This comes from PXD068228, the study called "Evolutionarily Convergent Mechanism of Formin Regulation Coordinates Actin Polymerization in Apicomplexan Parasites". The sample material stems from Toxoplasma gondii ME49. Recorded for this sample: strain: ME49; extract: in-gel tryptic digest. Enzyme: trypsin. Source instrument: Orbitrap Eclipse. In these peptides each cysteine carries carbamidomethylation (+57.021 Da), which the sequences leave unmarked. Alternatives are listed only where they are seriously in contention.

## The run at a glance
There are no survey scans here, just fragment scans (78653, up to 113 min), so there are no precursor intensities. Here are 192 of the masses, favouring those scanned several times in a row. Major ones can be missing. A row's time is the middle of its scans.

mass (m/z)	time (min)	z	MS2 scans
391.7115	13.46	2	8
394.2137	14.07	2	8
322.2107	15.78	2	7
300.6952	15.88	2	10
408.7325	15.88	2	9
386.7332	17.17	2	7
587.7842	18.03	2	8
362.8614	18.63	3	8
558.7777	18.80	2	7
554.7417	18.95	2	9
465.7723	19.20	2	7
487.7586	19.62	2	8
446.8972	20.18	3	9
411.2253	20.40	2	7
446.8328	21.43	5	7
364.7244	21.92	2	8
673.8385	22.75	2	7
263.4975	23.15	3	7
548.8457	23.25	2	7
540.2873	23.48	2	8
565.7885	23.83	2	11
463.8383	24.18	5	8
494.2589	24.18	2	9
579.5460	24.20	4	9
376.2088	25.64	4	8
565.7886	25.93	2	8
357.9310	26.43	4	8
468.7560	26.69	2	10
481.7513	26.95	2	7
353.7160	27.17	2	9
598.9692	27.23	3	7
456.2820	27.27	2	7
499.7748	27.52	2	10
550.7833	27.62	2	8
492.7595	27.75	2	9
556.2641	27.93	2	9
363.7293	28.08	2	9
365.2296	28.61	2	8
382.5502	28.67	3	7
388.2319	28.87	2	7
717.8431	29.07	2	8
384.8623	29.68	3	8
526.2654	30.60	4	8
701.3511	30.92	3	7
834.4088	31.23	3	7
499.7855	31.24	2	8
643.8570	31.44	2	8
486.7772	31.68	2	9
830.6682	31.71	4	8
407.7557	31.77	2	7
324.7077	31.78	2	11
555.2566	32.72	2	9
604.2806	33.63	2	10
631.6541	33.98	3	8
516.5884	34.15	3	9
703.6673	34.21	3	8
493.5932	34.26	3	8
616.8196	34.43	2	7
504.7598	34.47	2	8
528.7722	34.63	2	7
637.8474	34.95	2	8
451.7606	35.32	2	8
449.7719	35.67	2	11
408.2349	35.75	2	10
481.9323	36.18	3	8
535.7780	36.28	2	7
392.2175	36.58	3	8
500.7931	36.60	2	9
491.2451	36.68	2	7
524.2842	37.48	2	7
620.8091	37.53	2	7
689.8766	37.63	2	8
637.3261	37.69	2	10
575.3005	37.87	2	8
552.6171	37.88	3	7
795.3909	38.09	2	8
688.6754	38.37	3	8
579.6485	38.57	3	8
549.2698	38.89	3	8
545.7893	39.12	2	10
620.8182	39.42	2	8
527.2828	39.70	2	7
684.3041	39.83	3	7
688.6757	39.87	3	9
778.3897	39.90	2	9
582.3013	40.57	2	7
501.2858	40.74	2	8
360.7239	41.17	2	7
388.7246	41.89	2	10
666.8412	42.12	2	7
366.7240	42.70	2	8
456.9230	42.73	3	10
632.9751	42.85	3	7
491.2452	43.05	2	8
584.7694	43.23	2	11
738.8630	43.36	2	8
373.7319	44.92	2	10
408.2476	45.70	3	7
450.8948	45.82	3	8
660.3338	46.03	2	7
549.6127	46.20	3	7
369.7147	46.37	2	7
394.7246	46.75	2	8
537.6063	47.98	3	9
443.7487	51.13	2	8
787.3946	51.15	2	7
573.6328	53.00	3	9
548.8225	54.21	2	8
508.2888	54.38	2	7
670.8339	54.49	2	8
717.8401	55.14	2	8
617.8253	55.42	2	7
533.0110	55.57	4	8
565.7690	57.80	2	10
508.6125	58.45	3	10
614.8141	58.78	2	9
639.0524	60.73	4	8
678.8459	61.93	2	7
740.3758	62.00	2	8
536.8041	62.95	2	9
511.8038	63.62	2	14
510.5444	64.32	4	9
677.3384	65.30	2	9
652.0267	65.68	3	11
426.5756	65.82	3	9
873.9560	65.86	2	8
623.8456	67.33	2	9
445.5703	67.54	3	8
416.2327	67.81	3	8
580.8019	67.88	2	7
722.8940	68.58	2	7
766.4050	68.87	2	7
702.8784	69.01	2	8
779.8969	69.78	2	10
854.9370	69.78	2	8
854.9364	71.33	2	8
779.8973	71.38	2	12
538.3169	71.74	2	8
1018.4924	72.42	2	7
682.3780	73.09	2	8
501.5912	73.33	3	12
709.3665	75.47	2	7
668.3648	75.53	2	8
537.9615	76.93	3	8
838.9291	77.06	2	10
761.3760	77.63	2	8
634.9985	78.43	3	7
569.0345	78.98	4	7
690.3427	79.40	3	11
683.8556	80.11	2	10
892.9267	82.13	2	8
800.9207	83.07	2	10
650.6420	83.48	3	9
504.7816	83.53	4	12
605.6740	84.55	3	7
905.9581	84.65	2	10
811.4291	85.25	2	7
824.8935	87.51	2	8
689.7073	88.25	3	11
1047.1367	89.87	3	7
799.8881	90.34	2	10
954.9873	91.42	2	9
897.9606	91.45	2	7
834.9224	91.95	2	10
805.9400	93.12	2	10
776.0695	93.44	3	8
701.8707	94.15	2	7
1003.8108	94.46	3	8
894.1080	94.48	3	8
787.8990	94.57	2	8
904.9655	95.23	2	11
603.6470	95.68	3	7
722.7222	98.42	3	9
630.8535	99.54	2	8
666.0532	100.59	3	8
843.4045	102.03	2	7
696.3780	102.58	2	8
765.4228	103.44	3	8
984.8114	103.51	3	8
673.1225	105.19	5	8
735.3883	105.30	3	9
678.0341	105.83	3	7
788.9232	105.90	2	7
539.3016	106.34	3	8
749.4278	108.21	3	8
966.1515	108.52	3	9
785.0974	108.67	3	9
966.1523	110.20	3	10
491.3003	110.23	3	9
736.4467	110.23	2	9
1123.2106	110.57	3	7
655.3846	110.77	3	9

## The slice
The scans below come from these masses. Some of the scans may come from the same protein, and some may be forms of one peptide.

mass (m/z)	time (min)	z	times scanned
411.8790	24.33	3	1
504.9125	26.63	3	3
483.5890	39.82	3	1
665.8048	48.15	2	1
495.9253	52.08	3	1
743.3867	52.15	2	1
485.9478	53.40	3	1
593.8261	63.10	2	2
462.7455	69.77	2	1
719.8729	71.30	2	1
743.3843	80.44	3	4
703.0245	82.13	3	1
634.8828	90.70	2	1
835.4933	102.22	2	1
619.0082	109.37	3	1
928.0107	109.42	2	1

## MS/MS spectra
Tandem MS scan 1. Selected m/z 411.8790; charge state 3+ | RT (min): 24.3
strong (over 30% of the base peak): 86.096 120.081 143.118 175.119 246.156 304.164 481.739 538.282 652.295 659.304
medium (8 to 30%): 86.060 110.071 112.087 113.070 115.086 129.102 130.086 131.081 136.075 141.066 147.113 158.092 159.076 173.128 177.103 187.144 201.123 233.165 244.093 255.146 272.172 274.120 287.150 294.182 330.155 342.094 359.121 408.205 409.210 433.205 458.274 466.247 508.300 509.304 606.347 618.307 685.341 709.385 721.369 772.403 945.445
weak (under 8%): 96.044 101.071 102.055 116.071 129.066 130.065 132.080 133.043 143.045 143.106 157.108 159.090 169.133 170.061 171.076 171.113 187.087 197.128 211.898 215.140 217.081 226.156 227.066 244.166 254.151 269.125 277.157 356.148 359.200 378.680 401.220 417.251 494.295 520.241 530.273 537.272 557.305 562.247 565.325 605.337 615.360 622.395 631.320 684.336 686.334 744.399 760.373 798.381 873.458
Matched peaks:
y1 +R	175.119
y2 +E	304.164
y3 +E	433.205
y4 +E	562.247
y5 +P	659.304
y5++	330.155
y6++ +R	408.205
y7++ +F	481.739
y8++ +L	538.282
b2 +GT	159.076
b7++	401.220
y1-H2O	157.108
y1-NH3	158.092
y6-NH3	798.381
y7-NH3	945.445
b2-H2O	141.066
b3-H2O	254.151
a2	131.081
a3	244.166
TL-CO internal	187.144
TL-H2O internal	197.128
TL internal	215.140
PEE internal	356.148
FRPE internal	530.273
L/I immonium	86.096
E immonium	102.055
R-NH3 immonium	112.087
F immonium	120.081
First choice: GTLFRPEEER (99%)
From: Uncharacterized protein (TGME49_269290, S8GIN8)

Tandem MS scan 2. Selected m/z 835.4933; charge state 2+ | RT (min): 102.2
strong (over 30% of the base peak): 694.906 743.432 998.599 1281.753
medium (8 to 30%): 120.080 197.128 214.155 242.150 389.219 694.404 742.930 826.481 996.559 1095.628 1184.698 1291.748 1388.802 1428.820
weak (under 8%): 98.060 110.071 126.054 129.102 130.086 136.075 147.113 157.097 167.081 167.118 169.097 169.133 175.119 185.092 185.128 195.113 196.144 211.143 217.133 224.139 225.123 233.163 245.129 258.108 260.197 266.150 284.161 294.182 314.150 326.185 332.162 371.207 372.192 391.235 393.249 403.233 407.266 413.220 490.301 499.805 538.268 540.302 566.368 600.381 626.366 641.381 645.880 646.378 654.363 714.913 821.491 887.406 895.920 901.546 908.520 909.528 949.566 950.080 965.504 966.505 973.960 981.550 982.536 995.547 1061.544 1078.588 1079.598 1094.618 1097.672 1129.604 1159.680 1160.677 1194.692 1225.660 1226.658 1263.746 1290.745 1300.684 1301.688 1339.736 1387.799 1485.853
Matched peaks:
y1 +R	175.119
y6	600.381
y9 +STL	901.546
y10 +P	998.599
y10++	499.805
y11 +V	1097.672
y12 +S	1184.698
y13 +P	1281.753
y13++	641.381
y14 +F	1428.820
y14++	714.913
b2 +QL	242.150
b3 +F	389.219
y13-H2O	1263.746
b2-H2O	224.139
b2-NH3	225.123
b3-H2O	371.207
b3-NH3	372.192
b6-H2O	654.363
a2	214.155
parent-H2O++	826.481
PS-CO internal	157.097
PS-H2O internal	167.081
VP-CO internal	169.133
PS internal	185.092
LA internal	185.128
VP internal	197.128
FP-CO internal	217.133
FP internal	245.129
PSV-H2O internal	266.150
PSV internal	284.161
FPS-H2O internal	314.150
FPS internal	332.162
F immonium	120.080
First choice: QLFPSVPSTLALGALR (90%)
From: Uncharacterized protein (TGME49_269290, S8GIN8)

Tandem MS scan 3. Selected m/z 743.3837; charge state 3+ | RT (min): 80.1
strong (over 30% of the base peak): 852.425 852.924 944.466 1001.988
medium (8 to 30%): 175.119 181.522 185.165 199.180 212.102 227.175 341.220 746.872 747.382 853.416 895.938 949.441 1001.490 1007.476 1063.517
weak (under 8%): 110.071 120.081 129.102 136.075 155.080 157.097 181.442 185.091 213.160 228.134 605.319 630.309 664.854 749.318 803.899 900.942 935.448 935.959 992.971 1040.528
Matched peaks:
y1 +R	175.119
y10++	605.319
y13++ +PGE	746.872
y14++ +N	803.899
y15++ +P	852.425
y16++ +S	895.938
y17++ +P	944.466
y18++ +N	1001.490
b2 +LL	227.175
b3 +N	341.220
y17-NH3++	935.959
y18-NH3++	992.971
a2	199.180
PS-CO internal	157.097
PS internal	185.091
NP internal	212.102
LN internal	228.134
F immonium	120.081
y15++ M+1	852.924
y18++ M+1	1001.988
First choice: LLNPSPNPGEERDLLSSFSR (90%)
From: Uncharacterized protein (TGME49_269290, S8GIN8)

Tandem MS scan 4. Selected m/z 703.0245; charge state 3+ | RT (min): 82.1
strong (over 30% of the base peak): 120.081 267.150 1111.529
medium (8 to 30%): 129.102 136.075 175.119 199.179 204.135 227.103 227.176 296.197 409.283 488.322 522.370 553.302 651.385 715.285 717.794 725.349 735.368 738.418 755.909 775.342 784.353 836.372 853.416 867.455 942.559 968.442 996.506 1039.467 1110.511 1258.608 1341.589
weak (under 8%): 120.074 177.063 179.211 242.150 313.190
Matched peaks:
y2 +GK	204.135
y5 +TTF	553.302
y7 +GD	725.349
y8 +Q	853.416
y9 +D	968.442
y10 +A	1039.467
y11 +A	1110.511
y14 +SGS	1341.589
y16++ +PE	784.353
b2 +LL	227.176
y1-H2O	129.102
y8-NH3	836.372
y16-H2O++	775.342
b4-H2O	409.283
b5-H2O	522.370
a2	199.179
F immonium	120.081
First choice: LLLSIPESGSAADQGDTTFGK (99%)
From: Uncharacterized protein (TGME49_269290, S8GIN8)

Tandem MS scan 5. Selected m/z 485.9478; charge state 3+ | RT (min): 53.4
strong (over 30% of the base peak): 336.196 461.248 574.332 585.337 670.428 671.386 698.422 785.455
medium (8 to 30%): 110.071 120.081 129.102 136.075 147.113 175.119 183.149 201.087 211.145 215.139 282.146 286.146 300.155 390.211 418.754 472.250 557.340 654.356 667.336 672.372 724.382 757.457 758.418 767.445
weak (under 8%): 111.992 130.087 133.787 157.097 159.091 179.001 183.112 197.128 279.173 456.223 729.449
Matched peaks:
y1 +R	175.119
y3 +SQ	390.211
y4 +A	461.248
y5 +L	574.332
y6 +P	671.386
y6++	336.196
y7 +S	758.418
b4	472.250
b5 +I	585.337
b6 +L	698.422
b7 +S	785.455
y6-NH3	654.356
b7-H2O	767.445
a5	557.340
a6	670.428
a7	757.457
PL-CO internal	183.149
PL internal	211.145
First choice: LRDSILSPLASQR (99%)
From: Uncharacterized protein (TGME49_269290, S8GIN8)

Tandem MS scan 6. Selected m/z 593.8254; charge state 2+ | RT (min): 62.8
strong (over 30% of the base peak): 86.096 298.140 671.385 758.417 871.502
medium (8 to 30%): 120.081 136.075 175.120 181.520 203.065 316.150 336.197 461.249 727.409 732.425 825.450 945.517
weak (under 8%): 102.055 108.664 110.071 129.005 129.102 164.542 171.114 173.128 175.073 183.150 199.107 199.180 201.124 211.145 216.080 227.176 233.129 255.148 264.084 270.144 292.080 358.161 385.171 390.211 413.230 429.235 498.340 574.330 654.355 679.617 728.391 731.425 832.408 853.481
Compared with scan 5, the neutral mass is about 269.19 Da lighter. Shared peaks include that scan's y1, y3, y4, y5, y6, y6++ and y7. Shifted by that mass: scan 5's b4 to 203.065 (b2 here), b5 to 316.150 (b3 here), b6 to 429.235 (b4 here).
Matched peaks:
y1 +R	175.120
y3 +SQ	390.211
y4 +A	461.249
y5 +L	574.330
y6 +P	671.385
y6++	336.197
y7 +S	758.417
y8 +L	871.502
b2 +DS	203.065
b3 +I	316.150
b4 +L	429.235
y6-NH3	654.355
y8-H2O	853.481
b3-H2O	298.140
a2	175.073
SI-CO internal	173.128
PL-CO internal	183.150
IL-CO internal	199.180
SI internal	201.124
PL internal	211.145
IL internal	227.176
L/I immonium	86.096
First choice: DSILSPLASQR (99%)
From: Uncharacterized protein (TGME49_269290, S8GIN8)

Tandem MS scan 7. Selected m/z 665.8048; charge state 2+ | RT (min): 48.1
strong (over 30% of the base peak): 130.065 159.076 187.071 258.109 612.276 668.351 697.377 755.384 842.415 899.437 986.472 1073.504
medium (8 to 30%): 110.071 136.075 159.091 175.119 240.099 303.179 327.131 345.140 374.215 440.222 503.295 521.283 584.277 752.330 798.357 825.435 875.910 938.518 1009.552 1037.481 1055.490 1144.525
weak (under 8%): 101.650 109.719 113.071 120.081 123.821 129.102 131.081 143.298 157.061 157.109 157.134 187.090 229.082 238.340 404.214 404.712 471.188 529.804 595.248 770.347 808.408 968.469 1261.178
Matched peaks:
y1 +R	175.119
y2 +Q	303.179
y3 +A	374.215
y4 +F	521.283
y5 +F	668.351
y6 +S	755.384
y7 +S	842.415
y8 +G	899.437
y9 +S	986.472
y10 +S	1073.504
b2 +DA	187.071
b3 +A	258.109
b4 +S	345.140
y1-H2O	157.109
y10-H2O	1055.490
b3-H2O	240.099
b4-H2O	327.131
b6-H2O	471.188
a2	159.076
F immonium	120.081
First choice: DAASSGSSFFAQR (99%)
From: Uncharacterized protein (TGME49_269290, S8GIN8)
Looks chimeric with: RPADGDWTGGGYGEGVHDSEGSEALQGHQSLR/5 at m/z 665.90, with b4 440.222, y4 503.295, b6 612.276, y6 697.377, b7 798.357, y7 825.435, y8 938.518, y9 1009.552

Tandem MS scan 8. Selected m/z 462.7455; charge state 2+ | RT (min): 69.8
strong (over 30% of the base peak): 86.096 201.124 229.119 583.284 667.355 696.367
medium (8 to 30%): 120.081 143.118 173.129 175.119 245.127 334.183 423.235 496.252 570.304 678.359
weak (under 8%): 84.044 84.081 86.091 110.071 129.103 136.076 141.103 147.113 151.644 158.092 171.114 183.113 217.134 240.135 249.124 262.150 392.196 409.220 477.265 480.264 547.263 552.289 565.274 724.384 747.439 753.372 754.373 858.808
Matched peaks:
y1 +R	175.119
y2 +S	262.150
y3 +F	409.220
y4 +S	496.252
y5 +S	583.284
y6 +L	696.367
b2 +DL	229.119
y1-NH3	158.092
y2-NH3	245.127
y3-NH3	392.196
y5-H2O	565.274
y6-H2O	678.359
a2	201.124
L/I immonium	86.096
F immonium	120.081
First choice: DLLSSFSR (99%)
From: Uncharacterized protein (TGME49_269290, S8GIN8)

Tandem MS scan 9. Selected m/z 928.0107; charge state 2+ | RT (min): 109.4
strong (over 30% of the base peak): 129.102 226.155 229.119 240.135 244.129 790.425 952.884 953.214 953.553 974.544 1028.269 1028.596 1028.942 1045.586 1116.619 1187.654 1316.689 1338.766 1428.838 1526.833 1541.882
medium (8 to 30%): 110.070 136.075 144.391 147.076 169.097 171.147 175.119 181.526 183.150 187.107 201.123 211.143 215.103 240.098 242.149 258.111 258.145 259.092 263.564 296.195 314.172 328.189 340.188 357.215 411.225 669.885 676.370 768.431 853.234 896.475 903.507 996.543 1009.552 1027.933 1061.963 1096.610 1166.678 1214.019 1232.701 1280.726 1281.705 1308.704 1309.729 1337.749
Matched peaks:
y1 +R	175.119
y7	790.425
y8 +L	903.507
y9 +A	974.544
y10 +A	1045.586
y11 +A	1116.619
y12 +A	1187.654
y13 +E	1316.689
y15 +PL	1526.833
b3 +ASV	258.145
b3-H2O	240.135
LEA internal	314.172
PLE internal	340.188
APLE internal	411.225
First choice: ASVAPLEAAAALSTAWAVR (99%)
From: Uncharacterized protein (TGME49_269290, S8GIN8)

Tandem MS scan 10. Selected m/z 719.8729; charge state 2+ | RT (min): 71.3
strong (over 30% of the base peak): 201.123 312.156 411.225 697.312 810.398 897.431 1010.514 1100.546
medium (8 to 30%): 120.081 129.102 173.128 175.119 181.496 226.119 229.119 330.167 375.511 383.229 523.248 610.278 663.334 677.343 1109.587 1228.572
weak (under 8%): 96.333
Matched peaks:
y1 +R	175.119
y5	523.248
y6 +S	610.278
y7 +S	697.312
y8 +L	810.398
y9 +S	897.431
y10 +L	1010.514
y11 +V	1109.587
b2 +DL	229.119
b3 +T	330.167
b3-H2O	312.156
b4-H2O	411.225
a2	201.123
First choice: DLTVLSLSSSSSSR (99%)
From: Uncharacterized protein (TGME49_269290, S8GIN8)

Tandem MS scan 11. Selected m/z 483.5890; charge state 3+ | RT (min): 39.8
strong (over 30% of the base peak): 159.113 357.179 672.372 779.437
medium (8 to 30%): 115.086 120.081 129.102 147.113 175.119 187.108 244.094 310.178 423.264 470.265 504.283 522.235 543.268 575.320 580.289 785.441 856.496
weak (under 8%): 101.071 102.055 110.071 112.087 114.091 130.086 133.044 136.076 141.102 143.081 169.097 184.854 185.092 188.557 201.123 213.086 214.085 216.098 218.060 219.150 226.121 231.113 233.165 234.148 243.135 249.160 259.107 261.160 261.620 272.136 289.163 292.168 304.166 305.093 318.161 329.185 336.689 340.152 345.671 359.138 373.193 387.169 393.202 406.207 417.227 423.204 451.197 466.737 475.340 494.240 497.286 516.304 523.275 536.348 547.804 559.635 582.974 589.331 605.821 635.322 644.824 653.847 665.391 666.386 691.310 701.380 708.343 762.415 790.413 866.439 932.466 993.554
Matched peaks:
y1 +R	175.119
y2 +E	304.166
y4 +SL	504.283
y5 +A	575.320
y6 +P	672.372
y6++	336.689
y8 +AL	856.496
y9 +H	993.554
y9++	497.286
y10++ +T	547.804
y12++ +PD	653.847
b2 +AA	143.081
a2	115.086
PDTH internal	451.197
PDTHA internal	522.235
PDTHAL internal	635.322
E immonium	102.055
H immonium	110.071
R-NH3 immonium	112.087
First choice: AAPDTHALPASLER (99%)
From: Uncharacterized protein (TGME49_269290, S8GIN8)
Looks chimeric with: CGSVIFLEHGSSR/3 at m/z 483.57, with b2 218.060, b3 305.093, y4 406.207, y5 543.268, y8 932.466

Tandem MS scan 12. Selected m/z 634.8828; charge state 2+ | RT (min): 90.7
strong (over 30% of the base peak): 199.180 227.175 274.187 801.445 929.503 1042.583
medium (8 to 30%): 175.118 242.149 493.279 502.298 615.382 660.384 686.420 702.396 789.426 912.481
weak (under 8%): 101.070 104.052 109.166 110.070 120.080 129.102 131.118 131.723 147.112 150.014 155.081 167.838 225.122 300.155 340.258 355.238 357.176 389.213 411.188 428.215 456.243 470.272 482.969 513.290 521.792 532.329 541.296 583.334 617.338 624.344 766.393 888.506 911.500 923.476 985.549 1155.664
Matched peaks:
y1 +R	175.118
y2 +V	274.187
y3 +D	389.213
y4 +L	502.298
y5 +I	615.382
y6 +A	686.420
y7 +D	801.445
y8 +Q	929.503
y9 +L	1042.583
y9++	521.792
y10 +L	1155.664
b2 +LL	227.175
b3 +L	340.258
b5 +QD	583.334
y8-H2O	911.500
y8-NH3	912.481
y8-H2O++	456.243
y9-NH3++	513.290
a2	199.180
LQ internal	242.149
DAI internal	300.155
LQD internal	357.176
LQDA internal	428.215
Q immonium	101.070
First choice: LLLQDAILDVR (99%)
From: Uncharacterized protein (TGME49_269290, S8GIN8)
Looks chimeric with: LLGPVEQILMR/2 at m/z 634.87, with y4 532.329, y5 660.384, y6 789.426, y8 985.549

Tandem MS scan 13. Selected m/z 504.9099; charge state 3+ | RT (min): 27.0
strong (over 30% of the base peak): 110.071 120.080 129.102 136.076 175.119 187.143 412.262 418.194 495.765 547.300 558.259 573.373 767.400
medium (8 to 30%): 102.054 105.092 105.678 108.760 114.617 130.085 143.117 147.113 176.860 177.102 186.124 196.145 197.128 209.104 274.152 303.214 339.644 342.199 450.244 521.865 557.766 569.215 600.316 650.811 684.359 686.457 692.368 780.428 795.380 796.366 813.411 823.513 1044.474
Matched peaks:
y1 +R	175.119
y4 +GFA	450.244
y5 +P	547.300
y5++	274.152
y6 +H	684.359
y7 +E	813.411
y9 +AC	1044.474
y10++ +A	558.259
y11+++ +H	418.194
y7-H2O	795.380
y7-NH3	796.366
HA internal	209.104
E immonium	102.054
H immonium	110.071
F immonium	120.080
First choice: LFHAACEHPGFAR (99%)
From: Uncharacterized protein (TGME49_269290, S8GIN8)

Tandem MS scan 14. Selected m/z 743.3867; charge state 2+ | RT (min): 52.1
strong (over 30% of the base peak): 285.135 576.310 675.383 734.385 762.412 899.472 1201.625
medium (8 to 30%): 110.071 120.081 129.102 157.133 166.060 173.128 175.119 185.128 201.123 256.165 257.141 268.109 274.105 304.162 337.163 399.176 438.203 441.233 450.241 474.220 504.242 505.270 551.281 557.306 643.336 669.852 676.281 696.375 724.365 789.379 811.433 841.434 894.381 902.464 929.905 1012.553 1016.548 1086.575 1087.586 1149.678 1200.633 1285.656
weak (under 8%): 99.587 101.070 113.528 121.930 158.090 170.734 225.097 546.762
Matched peaks:
y1 +R	175.119
y5	505.270
y6 +A	576.310
y7 +V	675.383
y8 +S	762.412
y9 +H	899.472
y9++	450.241
y10 +L	1012.553
y11++ +T	557.306
y13 +GD	1285.656
y13++	643.336
b2 +SL	201.123
b5 +GDT	474.220
b7 +LH	724.365
y1-NH3	158.090
y9-H2O++	441.233
a2	173.128
parent-H2O++	734.385
HS internal	225.097
GDT internal	274.105
H immonium	110.071
First choice: SLGDTLHSVATAGTR (99%)
From: Uncharacterized protein (TGME49_269290, S8GIN8)

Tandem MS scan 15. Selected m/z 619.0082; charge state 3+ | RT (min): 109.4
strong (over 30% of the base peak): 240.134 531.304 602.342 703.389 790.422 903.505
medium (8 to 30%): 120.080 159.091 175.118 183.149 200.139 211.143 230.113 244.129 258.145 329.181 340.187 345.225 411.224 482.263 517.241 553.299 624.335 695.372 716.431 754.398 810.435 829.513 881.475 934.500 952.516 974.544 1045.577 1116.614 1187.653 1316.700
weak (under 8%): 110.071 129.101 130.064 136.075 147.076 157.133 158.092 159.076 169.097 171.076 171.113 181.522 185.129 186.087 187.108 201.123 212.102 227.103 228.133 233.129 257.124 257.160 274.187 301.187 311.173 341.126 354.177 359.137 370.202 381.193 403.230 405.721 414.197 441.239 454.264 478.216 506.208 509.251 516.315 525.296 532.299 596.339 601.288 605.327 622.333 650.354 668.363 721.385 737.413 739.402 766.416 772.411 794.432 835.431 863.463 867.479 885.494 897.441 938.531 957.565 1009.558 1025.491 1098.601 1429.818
Same neutral mass as scan 9, at another charge and at about the same time. Recurring here: scan 9's y1, y7, y8, y9, y10, y11, y12 and y13.
Matched peaks:
y1 +R	175.118
y2 +V	274.187
y3 +A	345.225
y4 +W	531.304
y5 +A	602.342
y6 +T	703.389
y7 +S	790.422
y8 +L	903.505
y9 +A	974.544
y10 +A	1045.577
y11 +A	1116.614
y12 +A	1187.653
y13 +E	1316.700
b2 +AS	159.076
b3 +V	258.145
b4 +A	329.181
b7 +PLE	668.363
b8 +A	739.402
b9 +A	810.435
b10 +A	881.475
b11 +A	952.516
y1-NH3	158.092
y2-NH3	257.160
y7-H2O	772.411
y8-H2O	885.494
y11-H2O	1098.601
b3-H2O	240.134
b4-H2O	311.173
b7-H2O	650.354
b8-H2O	721.385
b10-H2O	863.463
b11-H2O	934.500
a4	301.187
AL-CO internal	157.133
AP internal	169.097
VA internal	171.113
PL-CO internal	183.149
AL internal	185.129
SV internal	187.108
LS internal	201.123
PL internal	211.143
PLE internal	340.187
APLE internal	411.224
PLEAA internal	482.263
PLEAAA internal	553.299
W immonium	159.091
First choice: ASVAPLEAAAALSTAWAVR (99%)
From: Uncharacterized protein (TGME49_269290, S8GIN8)

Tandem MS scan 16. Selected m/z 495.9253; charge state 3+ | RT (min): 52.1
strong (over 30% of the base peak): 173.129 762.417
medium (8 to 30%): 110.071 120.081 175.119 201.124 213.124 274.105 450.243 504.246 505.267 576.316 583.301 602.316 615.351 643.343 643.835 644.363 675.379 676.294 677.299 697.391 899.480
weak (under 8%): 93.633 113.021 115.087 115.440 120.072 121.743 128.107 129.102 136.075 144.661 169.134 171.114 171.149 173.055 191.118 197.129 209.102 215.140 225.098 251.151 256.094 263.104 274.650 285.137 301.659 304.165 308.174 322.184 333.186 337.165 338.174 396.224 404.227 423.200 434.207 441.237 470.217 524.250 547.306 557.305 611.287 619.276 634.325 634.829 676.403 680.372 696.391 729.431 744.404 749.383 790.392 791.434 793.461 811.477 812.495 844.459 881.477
Same neutral mass as scan 14, in a different charge state and at about the same time. Shared peaks include that scan's y1, y5, y6, y7, y8, y9, y9++ and y11++.
Matched peaks:
y1 +R	175.119
y3 +GT	333.186
y4 +A	404.227
y5 +T	505.267
y6 +A	576.316
y7 +V	675.379
y8 +S	762.417
y9 +H	899.480
y9++	450.243
y11++ +TL	557.305
b2 +SL	201.124
y8-H2O	744.404
y9-H2O++	441.237
y13-H2O++	634.325
a2	173.129
LG internal	171.114
GD internal	173.055
TL-H2O internal	197.129
TL internal	215.140
HS internal	225.098
LH internal	251.151
GDT-H2O internal	256.094
GDT internal	274.105
H immonium	110.071
First choice: SLGDTLHSVATAGTR (99%)
From: Uncharacterized protein (TGME49_269290, S8GIN8)
Looks chimeric with: FHNALLLGDAEER/3 at m/z 495.59, with b2 285.137, b4 470.217, y4 504.246, b5 583.301, y6 676.294

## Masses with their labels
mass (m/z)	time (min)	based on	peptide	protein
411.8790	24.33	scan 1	GTLFRPEEER	Uncharacterized protein (S8GIN8)
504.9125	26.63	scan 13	LFHAACEHPGFAR	Uncharacterized protein (S8GIN8)
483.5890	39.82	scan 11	AAPDTHALPASLER	Uncharacterized protein (S8GIN8)
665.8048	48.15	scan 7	DAASSGSSFFAQR	Uncharacterized protein (S8GIN8)
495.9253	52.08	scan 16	SLGDTLHSVATAGTR	Uncharacterized protein (S8GIN8)
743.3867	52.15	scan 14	SLGDTLHSVATAGTR	Uncharacterized protein (S8GIN8)
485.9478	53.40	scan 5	LRDSILSPLASQR	Uncharacterized protein (S8GIN8)
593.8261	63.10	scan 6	DSILSPLASQR	Uncharacterized protein (S8GIN8)
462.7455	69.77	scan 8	DLLSSFSR	Uncharacterized protein (S8GIN8)
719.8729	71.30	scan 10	DLTVLSLSSSSSSR	Uncharacterized protein (S8GIN8)
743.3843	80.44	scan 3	LLNPSPNPGEERDLLSSFSR	Uncharacterized protein (S8GIN8)
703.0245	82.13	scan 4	LLLSIPESGSAADQGDTTFGK	Uncharacterized protein (S8GIN8)
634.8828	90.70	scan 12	LLLQDAILDVR	Uncharacterized protein (S8GIN8)
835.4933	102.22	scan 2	QLFPSVPSTLALGALR	Uncharacterized protein (S8GIN8)
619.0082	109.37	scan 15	ASVAPLEAAAALSTAWAVR	Uncharacterized protein (S8GIN8)
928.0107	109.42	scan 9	ASVAPLEAAAALSTAWAVR	Uncharacterized protein (S8GIN8)

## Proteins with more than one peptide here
- Scans 1, 2, 3, 4, 5, 6, 7, 8, 9, 10, 11, 12, 13, 14, 15 and 16: 14 peptides of Uncharacterized protein (TGME49_269290, S8GIN8). These scans cover residues 3081-3100, 3117-3131, 3206-3219, 3243-3255, 3260-3273, 3455-3467, 3501-3540, 3628-3638, 3723-3738, 3828-3837 and 3980-3992 of its 4668 residues.